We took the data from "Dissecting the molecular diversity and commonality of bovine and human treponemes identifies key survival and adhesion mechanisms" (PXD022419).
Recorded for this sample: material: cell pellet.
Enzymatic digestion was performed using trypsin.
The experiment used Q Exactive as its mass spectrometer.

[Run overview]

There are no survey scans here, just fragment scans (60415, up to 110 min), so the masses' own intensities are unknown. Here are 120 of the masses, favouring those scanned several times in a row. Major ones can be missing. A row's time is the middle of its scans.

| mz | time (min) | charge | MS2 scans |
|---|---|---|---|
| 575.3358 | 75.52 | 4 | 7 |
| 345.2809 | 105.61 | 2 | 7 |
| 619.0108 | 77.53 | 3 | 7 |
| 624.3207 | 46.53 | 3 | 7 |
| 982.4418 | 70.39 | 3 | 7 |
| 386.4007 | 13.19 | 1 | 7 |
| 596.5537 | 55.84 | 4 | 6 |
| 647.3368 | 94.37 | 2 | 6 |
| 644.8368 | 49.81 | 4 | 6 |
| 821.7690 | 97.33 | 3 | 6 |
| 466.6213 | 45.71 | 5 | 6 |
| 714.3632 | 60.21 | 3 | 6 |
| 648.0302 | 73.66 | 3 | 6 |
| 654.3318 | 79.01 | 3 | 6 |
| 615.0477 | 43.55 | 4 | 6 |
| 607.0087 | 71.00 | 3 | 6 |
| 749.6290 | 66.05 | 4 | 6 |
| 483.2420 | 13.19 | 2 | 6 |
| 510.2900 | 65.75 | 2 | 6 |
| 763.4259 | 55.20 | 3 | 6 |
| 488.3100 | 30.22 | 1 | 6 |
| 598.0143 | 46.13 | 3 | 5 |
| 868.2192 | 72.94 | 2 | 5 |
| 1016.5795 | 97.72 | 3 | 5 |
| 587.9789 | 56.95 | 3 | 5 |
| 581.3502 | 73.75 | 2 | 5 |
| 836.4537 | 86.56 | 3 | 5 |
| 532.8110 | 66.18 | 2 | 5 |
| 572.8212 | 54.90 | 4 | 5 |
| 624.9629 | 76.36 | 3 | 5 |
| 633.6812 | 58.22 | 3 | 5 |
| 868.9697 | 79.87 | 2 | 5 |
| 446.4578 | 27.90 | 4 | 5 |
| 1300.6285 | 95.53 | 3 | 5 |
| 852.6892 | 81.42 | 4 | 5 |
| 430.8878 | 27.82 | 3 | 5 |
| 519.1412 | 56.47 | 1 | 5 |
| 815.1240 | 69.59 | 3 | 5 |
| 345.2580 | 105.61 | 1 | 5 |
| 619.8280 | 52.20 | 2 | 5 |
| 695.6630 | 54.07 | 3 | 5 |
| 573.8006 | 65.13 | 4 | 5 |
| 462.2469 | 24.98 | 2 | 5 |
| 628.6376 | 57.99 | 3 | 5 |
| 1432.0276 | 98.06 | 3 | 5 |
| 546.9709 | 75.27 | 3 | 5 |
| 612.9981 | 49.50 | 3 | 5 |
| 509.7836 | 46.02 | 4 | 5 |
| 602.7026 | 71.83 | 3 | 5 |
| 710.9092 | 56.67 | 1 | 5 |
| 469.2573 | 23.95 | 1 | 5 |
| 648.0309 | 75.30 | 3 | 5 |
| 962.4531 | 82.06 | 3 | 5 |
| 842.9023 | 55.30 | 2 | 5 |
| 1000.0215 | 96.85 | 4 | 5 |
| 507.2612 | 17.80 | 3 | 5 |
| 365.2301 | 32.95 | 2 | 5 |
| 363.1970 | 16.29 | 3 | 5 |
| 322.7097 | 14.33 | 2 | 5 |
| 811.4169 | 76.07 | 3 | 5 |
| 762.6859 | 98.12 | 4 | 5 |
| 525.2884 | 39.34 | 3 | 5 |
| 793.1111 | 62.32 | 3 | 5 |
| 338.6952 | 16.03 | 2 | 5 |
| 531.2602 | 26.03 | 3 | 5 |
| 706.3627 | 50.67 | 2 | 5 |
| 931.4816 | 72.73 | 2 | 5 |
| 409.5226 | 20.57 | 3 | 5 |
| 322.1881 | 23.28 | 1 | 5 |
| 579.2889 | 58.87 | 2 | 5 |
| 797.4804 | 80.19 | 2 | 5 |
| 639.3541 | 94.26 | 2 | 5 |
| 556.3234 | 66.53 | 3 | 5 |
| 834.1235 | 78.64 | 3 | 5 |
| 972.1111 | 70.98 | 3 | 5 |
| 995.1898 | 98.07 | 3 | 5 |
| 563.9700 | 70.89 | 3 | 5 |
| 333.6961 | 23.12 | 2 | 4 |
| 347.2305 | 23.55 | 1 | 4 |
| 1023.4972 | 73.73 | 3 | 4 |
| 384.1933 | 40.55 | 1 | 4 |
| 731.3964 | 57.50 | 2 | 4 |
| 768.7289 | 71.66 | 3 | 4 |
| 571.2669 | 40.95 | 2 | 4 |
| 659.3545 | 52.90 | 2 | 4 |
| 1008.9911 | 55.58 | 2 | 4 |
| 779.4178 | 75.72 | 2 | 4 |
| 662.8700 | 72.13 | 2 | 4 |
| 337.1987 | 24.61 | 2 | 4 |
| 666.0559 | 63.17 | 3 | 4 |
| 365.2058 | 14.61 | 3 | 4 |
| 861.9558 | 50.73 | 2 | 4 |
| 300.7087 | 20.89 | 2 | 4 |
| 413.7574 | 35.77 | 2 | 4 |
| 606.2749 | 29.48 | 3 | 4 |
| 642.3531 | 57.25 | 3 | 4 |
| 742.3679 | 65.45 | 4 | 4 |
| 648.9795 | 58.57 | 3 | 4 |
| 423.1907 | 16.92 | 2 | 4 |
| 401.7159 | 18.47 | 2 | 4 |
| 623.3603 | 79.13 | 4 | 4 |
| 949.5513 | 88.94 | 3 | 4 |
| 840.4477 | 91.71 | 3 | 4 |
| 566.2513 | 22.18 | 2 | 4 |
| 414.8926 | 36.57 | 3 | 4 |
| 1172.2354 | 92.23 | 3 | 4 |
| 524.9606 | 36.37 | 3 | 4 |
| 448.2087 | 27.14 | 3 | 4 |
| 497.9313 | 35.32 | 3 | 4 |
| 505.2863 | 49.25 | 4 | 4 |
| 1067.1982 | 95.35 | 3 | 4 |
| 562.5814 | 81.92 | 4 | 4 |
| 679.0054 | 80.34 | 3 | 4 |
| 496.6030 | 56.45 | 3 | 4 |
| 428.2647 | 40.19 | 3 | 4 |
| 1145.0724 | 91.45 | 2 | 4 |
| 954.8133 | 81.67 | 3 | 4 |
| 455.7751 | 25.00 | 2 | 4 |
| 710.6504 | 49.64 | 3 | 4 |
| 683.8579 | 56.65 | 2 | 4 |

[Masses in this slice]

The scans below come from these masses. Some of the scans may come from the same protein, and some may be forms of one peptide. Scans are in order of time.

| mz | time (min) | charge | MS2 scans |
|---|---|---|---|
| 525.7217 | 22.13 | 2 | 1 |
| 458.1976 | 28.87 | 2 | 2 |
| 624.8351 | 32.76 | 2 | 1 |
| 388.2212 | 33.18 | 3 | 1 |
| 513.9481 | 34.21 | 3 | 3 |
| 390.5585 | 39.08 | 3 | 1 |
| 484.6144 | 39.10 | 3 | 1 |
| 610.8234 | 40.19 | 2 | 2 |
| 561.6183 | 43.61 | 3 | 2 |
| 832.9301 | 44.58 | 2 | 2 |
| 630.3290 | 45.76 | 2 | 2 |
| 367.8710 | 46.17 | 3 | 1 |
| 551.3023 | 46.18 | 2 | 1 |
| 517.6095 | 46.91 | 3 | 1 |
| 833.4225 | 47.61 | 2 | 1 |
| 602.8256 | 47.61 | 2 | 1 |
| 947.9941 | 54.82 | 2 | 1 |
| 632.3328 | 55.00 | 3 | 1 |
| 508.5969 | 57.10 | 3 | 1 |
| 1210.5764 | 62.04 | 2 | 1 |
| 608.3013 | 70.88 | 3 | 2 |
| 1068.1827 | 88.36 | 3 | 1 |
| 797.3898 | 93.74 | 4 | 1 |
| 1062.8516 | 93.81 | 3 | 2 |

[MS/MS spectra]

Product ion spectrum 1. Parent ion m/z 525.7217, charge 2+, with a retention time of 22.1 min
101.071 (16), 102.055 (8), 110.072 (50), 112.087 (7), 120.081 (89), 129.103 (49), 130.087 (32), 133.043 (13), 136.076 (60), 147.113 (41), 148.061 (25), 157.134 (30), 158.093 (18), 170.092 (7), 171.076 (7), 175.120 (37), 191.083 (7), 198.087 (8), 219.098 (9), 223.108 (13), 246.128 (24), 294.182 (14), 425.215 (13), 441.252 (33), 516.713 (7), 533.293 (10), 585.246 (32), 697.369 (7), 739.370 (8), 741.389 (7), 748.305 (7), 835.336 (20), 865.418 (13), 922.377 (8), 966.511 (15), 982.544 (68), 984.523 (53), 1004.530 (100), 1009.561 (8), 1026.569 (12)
Ranked matches:
* QSSYC[+57.0215]SYR (confidence 99%)
Fragment assignments:
101.071  a1
112.087  R-17 immonium
133.043  C(cam) immonium
136.076  Y immonium
158.093  y1-17
175.120  y1
198.087  b2-18
425.215  y3
516.713  parent-18^2+
585.246  y4
748.305  y5
835.336  y6
922.377  y7

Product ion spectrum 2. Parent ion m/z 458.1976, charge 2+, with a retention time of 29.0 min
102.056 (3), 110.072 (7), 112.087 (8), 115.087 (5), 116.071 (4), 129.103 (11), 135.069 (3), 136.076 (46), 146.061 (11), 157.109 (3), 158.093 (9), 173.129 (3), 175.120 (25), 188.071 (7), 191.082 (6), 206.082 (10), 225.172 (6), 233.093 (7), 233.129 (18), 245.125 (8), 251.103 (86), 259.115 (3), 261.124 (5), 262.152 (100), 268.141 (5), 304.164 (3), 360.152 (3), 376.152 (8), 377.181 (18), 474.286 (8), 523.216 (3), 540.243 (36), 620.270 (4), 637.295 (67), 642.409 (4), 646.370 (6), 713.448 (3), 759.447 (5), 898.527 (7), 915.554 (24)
Ranked matches:
* DYPYDSR (confidence 99%)
Fragment assignments:
112.087  R-17 immonium
136.076  Y immonium
157.109  y1-18
158.093  y1-17
175.120  y1
233.129  int YP-28
245.125  y2-17
251.103  a2
261.124  int YP
262.152  y2
360.152  y3-17
376.152  b3
377.181  y3
523.216  y4-17
540.243  y4
620.270  y5-17
637.295  y5

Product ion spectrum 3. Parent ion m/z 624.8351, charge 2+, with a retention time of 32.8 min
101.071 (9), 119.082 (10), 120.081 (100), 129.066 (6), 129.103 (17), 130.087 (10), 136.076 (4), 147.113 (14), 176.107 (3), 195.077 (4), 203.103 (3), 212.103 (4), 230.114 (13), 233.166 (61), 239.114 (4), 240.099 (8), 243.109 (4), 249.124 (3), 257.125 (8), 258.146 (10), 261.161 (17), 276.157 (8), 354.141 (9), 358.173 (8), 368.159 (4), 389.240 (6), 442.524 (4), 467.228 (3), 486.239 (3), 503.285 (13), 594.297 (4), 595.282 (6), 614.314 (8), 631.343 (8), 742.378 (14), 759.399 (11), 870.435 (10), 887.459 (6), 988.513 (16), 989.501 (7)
Ranked matches:
* LFTQQQNLEK (confidence 99%)
Fragment assignments:
101.071  Q immonium
120.081  F immonium
129.103  y1-18
130.087  y1-17
147.113  y1
212.103  int TQ-18
230.114  int TQ
233.166  a2
243.109  int QN
249.124  int FT
257.125  int QQ
258.146  y2-18
261.161  b2
276.157  y2
358.173  int TQQ
389.240  y3
486.239  y8-17^2+
503.285  y4
614.314  y5-17
631.343  y5
742.378  y6-17
759.399  y6
870.435  y7-17
887.459  y7
988.513  y8

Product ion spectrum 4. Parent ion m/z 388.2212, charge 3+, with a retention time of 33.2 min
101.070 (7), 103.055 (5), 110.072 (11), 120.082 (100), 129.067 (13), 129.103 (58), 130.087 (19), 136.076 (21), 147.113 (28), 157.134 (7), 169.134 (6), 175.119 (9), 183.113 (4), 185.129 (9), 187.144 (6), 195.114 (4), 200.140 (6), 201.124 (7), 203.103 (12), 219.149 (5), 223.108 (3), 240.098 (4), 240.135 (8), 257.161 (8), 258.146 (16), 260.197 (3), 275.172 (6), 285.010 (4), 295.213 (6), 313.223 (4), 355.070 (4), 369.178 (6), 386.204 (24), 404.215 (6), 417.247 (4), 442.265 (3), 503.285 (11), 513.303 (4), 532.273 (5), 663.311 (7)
Ranked matches:
* AKLAEFVEQK (confidence 99%)
Fragment assignments:
101.070  Q immonium
120.082  F immonium
129.103  y1-18
130.087  y1-17
147.113  y1
157.134  int LA-28
183.113  b2-17
185.129  int LA
200.140  b2
257.161  y2-18
258.146  y2-17
275.172  y2
295.213  b3-18
313.223  b3
386.204  y3-18
404.215  y3
442.265  int KLAE
503.285  y4
513.303  b5

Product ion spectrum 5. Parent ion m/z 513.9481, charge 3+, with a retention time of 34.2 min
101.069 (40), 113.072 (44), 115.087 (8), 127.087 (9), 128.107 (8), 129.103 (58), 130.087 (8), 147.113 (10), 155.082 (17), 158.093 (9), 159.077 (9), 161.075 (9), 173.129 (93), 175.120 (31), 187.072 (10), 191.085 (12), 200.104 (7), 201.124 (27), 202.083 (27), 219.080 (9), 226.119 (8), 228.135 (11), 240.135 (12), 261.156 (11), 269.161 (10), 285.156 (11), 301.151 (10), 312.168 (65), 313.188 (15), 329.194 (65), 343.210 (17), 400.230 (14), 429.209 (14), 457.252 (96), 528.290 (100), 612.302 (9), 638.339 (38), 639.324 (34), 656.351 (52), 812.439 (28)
Ranked matches:
* TVSNVGAVGVQAGAPGR (confidence 99%)
Fragment assignments:
127.087  int PG-28
155.082  int PG
158.093  y1-17
173.129  a2
175.120  y1
200.104  int QA
201.124  b2
202.083  int SN
226.119  int GAP
228.135  int VQ
285.156  int GVQ
301.151  int VSN
312.168  y3-17
329.194  y3
400.230  y4
457.252  y5
528.290  y6
612.302  b7-17
639.324  y7-17
656.351  y7
812.439  y9

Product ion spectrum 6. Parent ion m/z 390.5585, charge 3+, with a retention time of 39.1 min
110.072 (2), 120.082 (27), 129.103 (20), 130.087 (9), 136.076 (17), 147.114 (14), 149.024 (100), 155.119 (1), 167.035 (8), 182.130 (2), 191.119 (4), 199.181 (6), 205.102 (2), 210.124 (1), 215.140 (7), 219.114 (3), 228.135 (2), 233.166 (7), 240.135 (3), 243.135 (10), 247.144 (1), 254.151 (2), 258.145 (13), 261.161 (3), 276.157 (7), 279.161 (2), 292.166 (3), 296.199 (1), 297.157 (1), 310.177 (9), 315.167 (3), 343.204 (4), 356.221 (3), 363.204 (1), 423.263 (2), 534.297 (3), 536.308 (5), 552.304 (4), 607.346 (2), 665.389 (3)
Ranked matches:
* YKASIAFIEK (confidence 99%)
Fragment assignments:
120.082  F immonium
129.103  y1-18
130.087  y1-17
136.076  Y immonium
147.114  y1
258.145  y2-18
276.157  y2
292.166  b2
363.204  b3
536.308  y4
607.346  y5

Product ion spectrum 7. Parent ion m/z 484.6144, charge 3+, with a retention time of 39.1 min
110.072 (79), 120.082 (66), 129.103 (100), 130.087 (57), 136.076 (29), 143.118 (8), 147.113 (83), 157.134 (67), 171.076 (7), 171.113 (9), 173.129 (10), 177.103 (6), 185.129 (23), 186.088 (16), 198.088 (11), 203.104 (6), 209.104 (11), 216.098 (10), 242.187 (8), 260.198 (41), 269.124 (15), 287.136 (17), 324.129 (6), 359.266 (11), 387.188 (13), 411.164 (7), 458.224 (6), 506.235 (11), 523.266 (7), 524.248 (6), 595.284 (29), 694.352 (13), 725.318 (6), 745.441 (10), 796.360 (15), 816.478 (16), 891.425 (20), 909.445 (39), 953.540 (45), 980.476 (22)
Ranked matches:
* LANTVHADSIAVLK (confidence 99%)
Fragment assignments:
110.072  H immonium
129.103  y1-18
130.087  y1-17
143.118  int AV-28
147.113  y1
157.134  a2
171.113  int AV
185.129  b2
186.088  int AN
198.088  int NT-18
209.104  int HA
216.098  int NT
242.187  y2-18
260.198  y2
269.124  int ANT-18
287.136  int ANT
324.129  int HAD
359.266  y3
387.188  int ADSI
411.164  int HADS
745.441  y7
816.478  y8
891.425  b9-18
909.445  b9
953.540  y9

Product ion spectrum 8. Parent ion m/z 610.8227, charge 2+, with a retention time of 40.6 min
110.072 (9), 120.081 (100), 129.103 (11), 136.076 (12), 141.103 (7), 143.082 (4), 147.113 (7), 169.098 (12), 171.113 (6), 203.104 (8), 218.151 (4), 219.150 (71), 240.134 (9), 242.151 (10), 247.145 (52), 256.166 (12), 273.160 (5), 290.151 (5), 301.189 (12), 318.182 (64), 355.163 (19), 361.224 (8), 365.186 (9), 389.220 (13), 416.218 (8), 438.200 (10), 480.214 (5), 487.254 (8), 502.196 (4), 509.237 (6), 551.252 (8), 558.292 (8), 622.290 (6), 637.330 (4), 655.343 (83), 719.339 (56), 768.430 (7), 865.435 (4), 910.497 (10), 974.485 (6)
Ranked matches:
* FVAAIPAADM[+15.9949]AK (confidence 99%)
Fragment assignments:
120.081  F immonium
129.103  y1-18
141.103  int PA-28
143.082  int AA
147.113  y1
169.098  int PA
171.113  int VA
218.151  y2
219.150  a2
240.134  int PAA
242.151  int VAA
247.145  b2
256.166  int AAI
301.189  y3-64
318.182  b3
355.163  int PAAD
361.224  a4
365.186  y3
389.220  b4
416.218  y4-64
480.214  y4
487.254  y5-64
502.196  int PAADM[+15.9949]
551.252  y5
558.292  y6-64
622.290  y6
655.343  y7-64
719.339  y7
768.430  y8-64
910.497  y10-64

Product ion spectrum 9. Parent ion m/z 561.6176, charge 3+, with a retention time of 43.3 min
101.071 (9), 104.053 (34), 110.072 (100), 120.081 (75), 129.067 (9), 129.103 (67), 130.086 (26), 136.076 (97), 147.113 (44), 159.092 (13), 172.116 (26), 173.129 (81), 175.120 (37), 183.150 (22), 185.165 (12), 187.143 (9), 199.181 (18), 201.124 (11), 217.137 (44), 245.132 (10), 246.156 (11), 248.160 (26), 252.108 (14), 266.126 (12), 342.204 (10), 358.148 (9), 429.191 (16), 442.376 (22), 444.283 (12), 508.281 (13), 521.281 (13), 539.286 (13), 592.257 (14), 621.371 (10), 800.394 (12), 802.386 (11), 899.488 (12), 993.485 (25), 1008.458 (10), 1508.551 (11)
Ranked matches:
* YGHAYISN[+0.9840]GPIM[+15.9949]LTK at M+1 (confidence 90%)
Fragment assignments:
104.053  M immonium
110.072  H immonium
129.103  y1-18
130.086  y1-17
136.076  Y immonium
147.113  y1
248.160  y2
266.126  int GHA
358.148  b3
429.191  b4
444.283  y4-64
508.281  y4
592.257  b5
621.371  y5

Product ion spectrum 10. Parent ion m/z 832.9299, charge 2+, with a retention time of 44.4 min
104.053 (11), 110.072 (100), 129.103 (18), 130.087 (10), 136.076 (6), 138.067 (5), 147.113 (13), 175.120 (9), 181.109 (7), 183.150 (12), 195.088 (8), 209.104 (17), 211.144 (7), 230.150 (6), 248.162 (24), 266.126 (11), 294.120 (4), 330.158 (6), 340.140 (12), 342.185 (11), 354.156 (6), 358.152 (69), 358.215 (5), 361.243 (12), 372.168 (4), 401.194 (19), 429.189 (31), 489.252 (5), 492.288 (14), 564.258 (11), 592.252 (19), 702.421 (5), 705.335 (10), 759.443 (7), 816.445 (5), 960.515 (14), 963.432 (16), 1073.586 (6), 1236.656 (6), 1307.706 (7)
Ranked matches:
* YGHAYISNGPIMLTK (confidence 99%)
Fragment assignments:
104.053  M immonium
110.072  H immonium
129.103  y1-18
130.087  y1-17
136.076  Y immonium
147.113  y1
181.109  int HA-28
183.150  int PI-28
195.088  int GH
209.104  int HA
211.144  int PI
230.150  y2-18
248.162  y2
266.126  int GHA
330.158  a3
340.140  b3-18
342.185  int PIM
358.152  b3
358.215  int IML
361.243  y3
372.168  int HAY
401.194  a4
429.189  b4
492.288  y4
564.258  a5
592.252  b5
702.421  y6
705.335  b6
759.443  y7
960.515  y9
963.432  b9
1073.586  y10
1236.656  y11
1307.706  y12

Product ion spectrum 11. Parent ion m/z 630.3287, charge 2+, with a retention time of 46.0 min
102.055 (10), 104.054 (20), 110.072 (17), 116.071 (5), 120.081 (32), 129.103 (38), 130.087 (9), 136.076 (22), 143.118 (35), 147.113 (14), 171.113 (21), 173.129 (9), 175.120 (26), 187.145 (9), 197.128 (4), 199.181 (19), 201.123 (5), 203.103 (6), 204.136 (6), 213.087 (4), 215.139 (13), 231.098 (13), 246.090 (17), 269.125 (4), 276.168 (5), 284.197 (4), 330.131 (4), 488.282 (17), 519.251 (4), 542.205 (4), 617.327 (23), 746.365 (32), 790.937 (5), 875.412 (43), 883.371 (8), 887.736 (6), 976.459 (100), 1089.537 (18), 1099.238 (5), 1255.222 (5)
Ranked matches:
* GLITEEEALER (confidence 99%)
Fragment assignments:
102.055  E immonium
143.118  a2
171.113  b2
175.120  y1
187.145  int IT-28
197.128  int IT-18
203.103  int TE-28
213.087  int TE-18
215.139  int IT
231.098  int TE
284.197  b3
330.131  int EEA
488.282  y4
617.327  y5
746.365  y6
875.412  y7
976.459  y8
1089.537  y9

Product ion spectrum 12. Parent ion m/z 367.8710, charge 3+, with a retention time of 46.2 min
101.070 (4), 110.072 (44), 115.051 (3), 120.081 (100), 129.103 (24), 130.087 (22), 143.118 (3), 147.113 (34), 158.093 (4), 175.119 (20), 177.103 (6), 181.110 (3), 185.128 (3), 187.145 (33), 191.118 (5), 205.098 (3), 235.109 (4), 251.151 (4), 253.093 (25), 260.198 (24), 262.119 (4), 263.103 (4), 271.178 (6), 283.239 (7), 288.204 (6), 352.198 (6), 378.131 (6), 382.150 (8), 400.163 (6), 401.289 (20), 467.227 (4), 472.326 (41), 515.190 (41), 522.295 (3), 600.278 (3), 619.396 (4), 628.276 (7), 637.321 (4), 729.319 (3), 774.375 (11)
Ranked matches:
* ITIHDFDIK (confidence 99%)
Fragment assignments:
110.072  H immonium
120.081  F immonium
129.103  y1-18
130.087  y1-17
147.113  y1
187.145  a2
235.109  int DF-28
251.151  int IH
253.093  int HD
260.198  y2
263.103  int DF
352.198  int TIH
378.131  int DFD
400.163  int HDF
467.227  int TIHD
515.190  int HDFD
522.295  y4
637.321  y5
774.375  y6
Further peaks fit a co-eluting peptide: GGFALLR (2+, m/z 367.22): b2 115.051, y1 175.119, b3 262.119, y2 288.204, y3 401.289, y4 472.326, y5 619.396

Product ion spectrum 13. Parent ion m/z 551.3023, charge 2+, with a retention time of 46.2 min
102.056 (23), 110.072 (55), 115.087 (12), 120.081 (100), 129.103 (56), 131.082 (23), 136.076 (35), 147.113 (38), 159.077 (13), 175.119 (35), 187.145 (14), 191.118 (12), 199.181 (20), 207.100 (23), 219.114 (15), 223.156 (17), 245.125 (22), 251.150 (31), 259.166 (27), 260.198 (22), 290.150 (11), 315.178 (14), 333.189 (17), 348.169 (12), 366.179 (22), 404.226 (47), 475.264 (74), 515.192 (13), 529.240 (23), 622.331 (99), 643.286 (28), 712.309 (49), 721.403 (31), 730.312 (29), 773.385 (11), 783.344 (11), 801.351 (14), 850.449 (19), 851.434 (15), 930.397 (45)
Ranked matches:
* ITIHDFDIK (confidence 90%)
Fragment assignments:
110.072  H immonium
120.081  F immonium
129.103  y1-18
147.113  y1
187.145  a2
260.198  y2
Further peaks fit a co-eluting peptide: HLDYNSAEVFAAASR (3+, m/z 550.94): y1 175.119, b2 251.150, y3 333.189, b3 366.179, y4 404.226, y5 475.264, b4 529.240, y6 622.331, b5 643.286, y7 721.403, b6 730.312, b7 801.351, b8 930.397

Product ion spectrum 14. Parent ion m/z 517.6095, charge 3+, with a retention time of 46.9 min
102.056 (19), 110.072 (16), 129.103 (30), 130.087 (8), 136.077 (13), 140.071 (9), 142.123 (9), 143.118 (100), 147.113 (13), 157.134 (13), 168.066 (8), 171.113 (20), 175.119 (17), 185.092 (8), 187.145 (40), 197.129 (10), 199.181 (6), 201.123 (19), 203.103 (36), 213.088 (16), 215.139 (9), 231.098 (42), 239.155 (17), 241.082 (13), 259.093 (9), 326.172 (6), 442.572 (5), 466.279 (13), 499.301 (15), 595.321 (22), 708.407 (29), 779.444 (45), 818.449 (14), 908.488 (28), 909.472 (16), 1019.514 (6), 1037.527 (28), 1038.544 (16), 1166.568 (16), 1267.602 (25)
Relative to scan 11, this peptide measures about 291.16 Da heavier. Recurring here: scan 11's b2. Shifted by that mass: that scan's y1 to 466.279 (y3 here), y4 to 779.444 (y6 here), y5 to 908.488 (y7 here), y6 to 1037.527 (y8 here), y7 to 1166.568 (y9 here).
Ranked matches:
* GLITEEEALERYK (confidence 99%)
Fragment assignments:
102.056  E immonium
129.103  y1-18
130.087  y1-17
136.077  Y immonium
143.118  a2
147.113  y1
171.113  b2
187.145  int IT-28
197.129  int IT-18
203.103  int TE-28
213.088  int TE-18
215.139  int IT
231.098  int TE
241.082  int EE-18
259.093  int EE
466.279  y3
595.321  y4
708.407  y5
779.444  y6
908.488  y7
1019.514  y8-18
1037.527  y8
1166.568  y9

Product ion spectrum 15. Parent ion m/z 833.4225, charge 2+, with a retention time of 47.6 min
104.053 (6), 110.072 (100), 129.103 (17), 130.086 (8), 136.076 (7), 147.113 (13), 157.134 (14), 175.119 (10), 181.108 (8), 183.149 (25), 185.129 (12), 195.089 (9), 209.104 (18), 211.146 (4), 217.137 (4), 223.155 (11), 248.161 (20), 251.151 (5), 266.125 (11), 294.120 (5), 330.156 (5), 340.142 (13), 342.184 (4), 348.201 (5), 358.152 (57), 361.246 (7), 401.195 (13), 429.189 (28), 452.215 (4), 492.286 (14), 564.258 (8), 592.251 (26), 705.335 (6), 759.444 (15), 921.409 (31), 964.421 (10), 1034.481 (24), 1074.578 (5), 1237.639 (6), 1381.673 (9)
Compared with scan 10, this peptide measures about 0.99 Da heavier. Recurring here: that scan's b4, b5, b6, y1, y2, y3, y4 and y7. Moved by the same mass: that scan's b9 to 964.421, y10 to 1074.578.
Ranked matches:
* YGHAYISN[+0.9840]GPIMLTK (confidence 98%)
Fragment assignments:
104.053  M immonium
110.072  H immonium
129.103  y1-18
130.086  y1-17
136.076  Y immonium
147.113  y1
181.108  int HA-28
183.149  int PI-28
195.089  int GH
209.104  int HA
211.146  int PI
248.161  y2
266.125  int GHA
330.156  a3
340.142  b3-18
342.184  int PIM
358.152  b3
361.246  y3
401.195  a4
429.189  b4
492.286  y4
564.258  a5
592.251  b5
705.335  b6
759.444  y7
964.421  b9
1074.578  y10

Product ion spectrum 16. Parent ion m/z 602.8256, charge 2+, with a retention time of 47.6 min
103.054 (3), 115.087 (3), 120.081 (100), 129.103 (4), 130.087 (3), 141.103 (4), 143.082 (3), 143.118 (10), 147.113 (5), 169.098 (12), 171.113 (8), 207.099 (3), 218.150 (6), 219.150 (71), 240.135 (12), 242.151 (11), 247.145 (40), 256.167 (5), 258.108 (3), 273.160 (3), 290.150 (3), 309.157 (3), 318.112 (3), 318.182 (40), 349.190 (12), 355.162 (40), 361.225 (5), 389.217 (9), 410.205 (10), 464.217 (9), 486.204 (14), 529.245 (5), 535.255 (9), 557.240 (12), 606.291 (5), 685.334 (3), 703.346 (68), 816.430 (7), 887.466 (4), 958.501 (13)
Against scan 8, the neutral mass is about 15.99 Da lighter. The peaks in common include that scan's b2, b3, b4, y1 and y2. Moved by the same mass: scan 8's y3 to 349.190, y4 to 464.217, y5 to 535.255, y6 to 606.291, y7 to 703.346.
Ranked matches:
* FVAAIPAADMAK (confidence 99%)
Fragment assignments:
115.087  int AA-28
120.081  F immonium
129.103  y1-18
130.087  y1-17
141.103  int PA-28
143.082  int AA
143.118  int VA-28
147.113  y1
169.098  int PA
171.113  int VA
218.150  y2
219.150  a2
240.135  int PAA
242.151  int VAA
247.145  b2
256.167  int AAI
258.108  int AAD
318.112  int ADM
318.182  b3
349.190  y3
355.162  int PAAD
361.225  a4
389.217  b4
464.217  y4
486.204  int PAADM
535.255  y5
557.240  int PAADMA
606.291  y6
685.334  y7-18
703.346  y7
816.430  y8
887.466  y9
958.501  y10

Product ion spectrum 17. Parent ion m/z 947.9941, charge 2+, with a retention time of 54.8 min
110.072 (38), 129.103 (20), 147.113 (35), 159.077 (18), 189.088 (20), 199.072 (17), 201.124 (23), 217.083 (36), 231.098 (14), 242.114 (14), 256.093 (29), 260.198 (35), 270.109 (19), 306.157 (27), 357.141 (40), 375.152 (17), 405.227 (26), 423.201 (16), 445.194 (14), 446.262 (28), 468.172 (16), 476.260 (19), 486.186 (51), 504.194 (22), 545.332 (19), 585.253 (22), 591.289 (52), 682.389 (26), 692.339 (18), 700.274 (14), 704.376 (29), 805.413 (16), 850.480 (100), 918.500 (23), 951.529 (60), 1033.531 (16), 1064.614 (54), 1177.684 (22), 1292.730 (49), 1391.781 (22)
Ranked matches:
* DTGTEVDILTPAHVADIK (confidence 99%)
Fragment assignments:
110.072  H immonium
129.103  y1-18
147.113  y1
159.077  int TG
189.088  a2
199.072  b2-18
217.083  b2
231.098  int TE
256.093  b3-18
260.198  y2
306.157  int PAH
357.141  b4-18
375.152  b4
405.227  int PAHV
423.201  int HVAD
445.194  int TEVD
446.262  y4
476.260  int PAHVA
486.186  b5-18
504.194  b5
545.332  y5
585.253  b6-18
591.289  int PAHVAD
682.389  y6
700.274  b7-18
850.480  y8
951.529  y9
1064.614  y10
1177.684  y11
1292.730  y12
1391.781  y13

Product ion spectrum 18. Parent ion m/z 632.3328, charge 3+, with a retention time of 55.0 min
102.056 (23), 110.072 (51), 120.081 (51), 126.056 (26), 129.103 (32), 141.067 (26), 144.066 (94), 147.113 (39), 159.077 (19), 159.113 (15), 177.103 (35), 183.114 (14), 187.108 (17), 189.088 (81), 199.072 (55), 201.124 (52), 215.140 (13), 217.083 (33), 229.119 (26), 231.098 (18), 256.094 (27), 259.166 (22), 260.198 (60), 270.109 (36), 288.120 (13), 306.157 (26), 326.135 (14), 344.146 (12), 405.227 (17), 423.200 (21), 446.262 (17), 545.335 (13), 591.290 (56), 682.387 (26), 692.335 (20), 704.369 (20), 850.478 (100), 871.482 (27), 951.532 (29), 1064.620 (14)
The same neutral mass as scan 17, at another charge and at about the same time. Shared peaks include that scan's y1, y2, y4, y5, y6, y8, y9 and y10.
Ranked matches:
* DTGTEVDILTPAHVADIK (confidence 99%)
Fragment assignments:
102.056  E immonium
110.072  H immonium
129.103  y1-18
141.067  int TG-18
147.113  y1
159.077  int TG
189.088  a2
199.072  b2-18
201.124  int EV-28
215.140  int LT
217.083  b2
229.119  int EV
231.098  int TE
256.094  b3-18
260.198  y2
270.109  int GTE-18
288.120  int GTE
306.157  int PAH
326.135  int EVD-18
344.146  int EVD
405.227  int PAHV
423.200  int HVAD
446.262  y4
545.335  y5
591.290  int PAHVAD
682.387  y6
850.478  y8
951.532  y9
1064.620  y10

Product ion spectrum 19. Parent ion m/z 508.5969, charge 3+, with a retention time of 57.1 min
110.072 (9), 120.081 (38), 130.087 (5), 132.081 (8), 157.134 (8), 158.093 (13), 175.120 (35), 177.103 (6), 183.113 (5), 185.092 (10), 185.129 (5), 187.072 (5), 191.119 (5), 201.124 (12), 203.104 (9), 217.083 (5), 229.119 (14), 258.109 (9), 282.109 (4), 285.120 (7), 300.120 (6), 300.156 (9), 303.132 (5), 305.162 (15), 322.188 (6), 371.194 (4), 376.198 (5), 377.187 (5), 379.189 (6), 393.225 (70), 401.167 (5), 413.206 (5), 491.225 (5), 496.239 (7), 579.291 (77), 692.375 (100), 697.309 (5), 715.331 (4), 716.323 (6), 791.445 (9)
Ranked matches:
* IDTTTNSVIADAFR (confidence 99%)
Fragment assignments:
120.081  F immonium
157.134  int IA-28
158.093  y1-17
175.120  y1
185.092  int TT-18
185.129  int IA
187.072  int AD
201.124  a2
203.104  int TT
217.083  int DT
229.119  b2
258.109  int ADA
285.120  int TNS-18
300.156  int IAD
303.132  int TNS
305.162  y2-17
322.188  y2
371.194  int IADA
376.198  y3-17
393.225  y3
413.206  b4-18
491.225  y4-17
579.291  y5
692.375  y6
715.331  b7-18
791.445  y7

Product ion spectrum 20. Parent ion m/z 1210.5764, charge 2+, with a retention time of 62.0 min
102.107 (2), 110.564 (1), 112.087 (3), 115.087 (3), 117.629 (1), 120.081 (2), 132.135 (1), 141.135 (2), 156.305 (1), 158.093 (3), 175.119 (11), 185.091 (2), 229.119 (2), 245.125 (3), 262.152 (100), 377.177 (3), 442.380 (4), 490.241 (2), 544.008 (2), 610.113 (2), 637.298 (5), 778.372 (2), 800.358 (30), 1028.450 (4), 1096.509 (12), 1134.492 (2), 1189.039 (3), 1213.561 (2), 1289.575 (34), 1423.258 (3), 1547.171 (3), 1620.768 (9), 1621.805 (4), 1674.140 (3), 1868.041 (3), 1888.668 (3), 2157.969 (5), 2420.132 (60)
Against scan 19, the neutral mass is about 896.37 Da heavier. Recurring here: scan 19's b2 and y1. Moved by the same mass: that scan's y3 to 1289.575 (y10 here).
Ranked matches:
* IDTTTNSVIADAFRDYPYDSR (confidence 90%)
Fragment assignments:
112.087  R-17 immonium
120.081  F immonium
158.093  y1-17
175.119  y1
229.119  b2
245.125  y2-17
262.152  y2
377.177  y3
490.241  int DAFR
637.298  y5
800.358  y6
1096.509  y19^2+
1289.575  y10
1620.768  b15
2420.132  parent

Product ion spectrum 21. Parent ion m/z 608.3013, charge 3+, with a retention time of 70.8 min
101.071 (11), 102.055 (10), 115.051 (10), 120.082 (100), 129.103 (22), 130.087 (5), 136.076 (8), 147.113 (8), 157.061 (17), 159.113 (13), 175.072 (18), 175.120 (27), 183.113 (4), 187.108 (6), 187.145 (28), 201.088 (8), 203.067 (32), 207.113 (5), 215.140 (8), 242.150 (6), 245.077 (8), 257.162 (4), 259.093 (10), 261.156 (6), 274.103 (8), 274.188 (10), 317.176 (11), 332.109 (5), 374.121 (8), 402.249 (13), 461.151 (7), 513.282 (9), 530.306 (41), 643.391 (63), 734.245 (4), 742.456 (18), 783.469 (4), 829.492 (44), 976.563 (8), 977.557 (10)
Ranked matches:
* SDASDEELFSVLQQVR (confidence 99%)
Fragment assignments:
101.071  Q immonium
102.055  E immonium
120.082  F immonium
159.113  int SV-28
175.072  a2
175.120  y1
187.108  int SV
203.067  b2
242.150  int LQ
245.077  int DE
257.162  y2-17
259.093  int EE
274.103  b3
274.188  y2
332.109  int SDE
374.121  int DEE
402.249  y3
461.151  int SDEE
513.282  y4-17
530.306  y4
643.391  y5
734.245  b7
742.456  y6
829.492  y7
976.563  y8

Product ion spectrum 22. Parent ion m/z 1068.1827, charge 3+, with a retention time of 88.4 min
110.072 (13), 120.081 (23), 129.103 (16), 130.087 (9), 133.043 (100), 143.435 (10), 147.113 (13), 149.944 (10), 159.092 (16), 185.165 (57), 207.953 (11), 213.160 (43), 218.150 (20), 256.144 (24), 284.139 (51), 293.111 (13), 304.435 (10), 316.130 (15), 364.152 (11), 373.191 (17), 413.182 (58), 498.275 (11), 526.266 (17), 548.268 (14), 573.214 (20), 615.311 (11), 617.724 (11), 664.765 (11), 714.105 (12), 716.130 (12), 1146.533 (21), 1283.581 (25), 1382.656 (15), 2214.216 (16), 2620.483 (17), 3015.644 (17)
Ranked matches:
* IVC[+57.0215]PWEIYEALAEM[+15.9949]VVHGSASGTAYSFAK (confidence 90%)
Fragment assignments:
110.072  H immonium
120.081  F immonium
129.103  y1-18
130.087  y1-17
133.043  C(cam) immonium
147.113  y1
159.092  W immonium
185.165  a2
213.160  b2
218.150  y2
364.152  int YEA
373.191  b3
413.182  int PWE
526.266  int PWEI
573.214  int C[+57.0215]PWE
615.311  y5
1146.533  y12
1283.581  y13
1382.656  y14

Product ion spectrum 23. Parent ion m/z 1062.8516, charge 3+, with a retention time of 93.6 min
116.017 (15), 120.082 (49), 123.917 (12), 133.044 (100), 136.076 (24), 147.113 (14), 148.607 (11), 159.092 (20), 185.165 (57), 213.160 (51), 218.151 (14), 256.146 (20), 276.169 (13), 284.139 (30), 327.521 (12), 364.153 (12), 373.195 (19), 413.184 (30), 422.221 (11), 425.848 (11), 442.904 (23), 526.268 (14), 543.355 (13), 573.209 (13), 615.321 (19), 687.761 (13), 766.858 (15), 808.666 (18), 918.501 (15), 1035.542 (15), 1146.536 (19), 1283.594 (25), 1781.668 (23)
Compared with scan 22, the neutral mass is about 15.99 Da lighter. Recurring here: scan 22's b2, b3, y1, y2, y5, y12 and y13.
Ranked matches:
* IVC[+57.0215]PWEIYEALAEMVVHGSASGTAYSFAK (confidence 90%)
Fragment assignments:
120.082  F immonium
133.044  C(cam) immonium
136.076  Y immonium
147.113  y1
159.092  W immonium
185.165  a2
213.160  b2
218.151  y2
256.146  int PW-28
284.139  int PW
364.153  int YEA
373.195  b3
413.184  int PWE
526.268  int PWEI
573.209  int C[+57.0215]PWE
615.321  y5
1146.536  y12
1283.594  y13

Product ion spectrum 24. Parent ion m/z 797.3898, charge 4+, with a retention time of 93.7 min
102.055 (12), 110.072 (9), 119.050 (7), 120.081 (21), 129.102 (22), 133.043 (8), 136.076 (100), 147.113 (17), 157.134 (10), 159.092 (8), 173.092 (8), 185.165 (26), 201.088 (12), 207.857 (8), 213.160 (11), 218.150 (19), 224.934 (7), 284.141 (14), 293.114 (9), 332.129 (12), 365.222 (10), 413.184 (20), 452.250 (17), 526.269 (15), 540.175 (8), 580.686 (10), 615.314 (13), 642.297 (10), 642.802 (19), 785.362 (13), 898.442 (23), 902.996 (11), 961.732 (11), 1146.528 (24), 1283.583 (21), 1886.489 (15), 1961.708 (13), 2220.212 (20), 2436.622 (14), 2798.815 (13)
Same neutral mass as scan 23, in a different charge state and at about the same time. The peaks in common include scan 23's b2, y1, y2, y5, y12 and y13.
Ranked matches:
* IVC[+57.0215]PWEIYEALAEMVVHGSASGTAYSFAK (confidence 90%)
Fragment assignments:
102.055  E immonium
110.072  H immonium
120.081  F immonium
129.102  y1-18
133.043  C(cam) immonium
136.076  Y immonium
147.113  y1
159.092  W immonium
173.092  int TA
185.165  a2
201.088  int EA
213.160  b2
218.150  y2
284.141  int PW
293.114  int YE
332.129  int AEM
365.222  y3
413.184  int PWE
452.250  y4
526.269  int PWEI
615.314  y5
642.297  y13^2+
785.362  b6
898.442  b7
1146.528  y12
1283.583  y13

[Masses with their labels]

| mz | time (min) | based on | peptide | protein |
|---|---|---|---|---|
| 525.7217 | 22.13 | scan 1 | QSSYC[+57.0215]SYR | ABC transporter ATP-binding protein/permease (A0A0B7GVY7) |
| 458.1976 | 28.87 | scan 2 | DYPYDSR | Solute-binding protein family 5 domain-containing protein (A0A0B7GZT4) |
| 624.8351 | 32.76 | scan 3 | LFTQQQNLEK | ABC transporter ATP-binding protein/permease (A0A0B7GVY7) |
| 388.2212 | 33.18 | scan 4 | AKLAEFVEQK | Solute-binding protein family 5 domain-containing protein (A0A0B7GZT4) |
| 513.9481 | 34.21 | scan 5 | TVSNVGAVGVQAGAPGR | Solute-binding protein family 5 domain-containing protein (A0A0B7GZT4) |
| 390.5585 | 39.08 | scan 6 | YKASIAFIEK | Solute-binding protein family 5 domain-containing protein (A0A0B7GZT4) |
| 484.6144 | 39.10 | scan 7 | LANTVHADSIAVLK | ABC transporter ATP-binding protein/permease (A0A0B7GVY7) |
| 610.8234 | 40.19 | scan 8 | FVAAIPAADM[+15.9949]AK | Solute-binding protein family 5 domain-containing protein (A0A0B7GZT4) |
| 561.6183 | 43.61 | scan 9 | YGHAYISN[+0.9840]GPIM[+15.9949]LTK at M+1 | Solute-binding protein family 5 domain-containing protein (A0A0B7GZT4) |
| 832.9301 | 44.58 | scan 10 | YGHAYISNGPIMLTK | Solute-binding protein family 5 domain-containing protein (A0A0B7GZT4) |
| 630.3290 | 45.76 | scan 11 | GLITEEEALER | Solute-binding protein family 5 domain-containing protein (A0A0B7GZT4) |
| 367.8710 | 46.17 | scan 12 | ITIHDFDIK | ABC transporter ATP-binding protein/permease (A0A0B7GVY7) |
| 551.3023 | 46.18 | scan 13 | ITIHDFDIK | ABC transporter ATP-binding protein/permease (A0A0B7GVY7) |
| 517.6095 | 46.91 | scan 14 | GLITEEEALERYK | Solute-binding protein family 5 domain-containing protein (A0A0B7GZT4) |
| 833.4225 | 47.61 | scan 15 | YGHAYISN[+0.9840]GPIMLTK | Solute-binding protein family 5 domain-containing protein (A0A0B7GZT4) |
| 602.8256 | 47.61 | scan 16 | FVAAIPAADMAK | Solute-binding protein family 5 domain-containing protein (A0A0B7GZT4) |
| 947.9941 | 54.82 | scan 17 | DTGTEVDILTPAHVADIK | Solute-binding protein family 5 domain-containing protein (A0A0B7GZT4) |
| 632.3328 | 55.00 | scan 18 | DTGTEVDILTPAHVADIK | Solute-binding protein family 5 domain-containing protein (A0A0B7GZT4) |
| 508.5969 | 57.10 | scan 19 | IDTTTNSVIADAFR | Solute-binding protein family 5 domain-containing protein (A0A0B7GZT4) |
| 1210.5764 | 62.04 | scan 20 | IDTTTNSVIADAFRDYPYDSR | Solute-binding protein family 5 domain-containing protein (A0A0B7GZT4) |
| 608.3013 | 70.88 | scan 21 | SDASDEELFSVLQQVR | ABC transporter ATP-binding protein/permease (A0A0B7GVY7) |
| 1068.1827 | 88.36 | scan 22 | IVC[+57.0215]PWEIYEALAEM[+15.9949]VVHGSASGTAYSFAK | Solute-binding protein family 5 domain-containing protein (A0A0B7GZT4) |
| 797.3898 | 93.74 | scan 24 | IVC[+57.0215]PWEIYEALAEMVVHGSASGTAYSFAK | Solute-binding protein family 5 domain-containing protein (A0A0B7GZT4) |
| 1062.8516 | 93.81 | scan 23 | IVC[+57.0215]PWEIYEALAEMVVHGSASGTAYSFAK | Solute-binding protein family 5 domain-containing protein (A0A0B7GZT4) |

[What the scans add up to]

- Scans 1, 3, 7, 12, 13 and 21: 5 peptides of ABC transporter ATP-binding protein/permease (FUT82_04290, A0A0B7GVY7, Treponema phagedenis). These scans cover residues 76-83, 400-408, 442-457, 537-550 and 573-582 of its 591 residues.
- Scans 2, 4, 5, 6, 8, 9, 10, 11, 14, 15, 16, 17, 18, 19, 20, 22, 23 and 24: 12 peptides of Solute-binding protein family 5 domain-containing protein (TPHV1_70020, A0A0B7GZT4, Treponema phagedenis). These scans cover residues 603-619, 621-677, 685-741 and 817-828 of its 860 residues.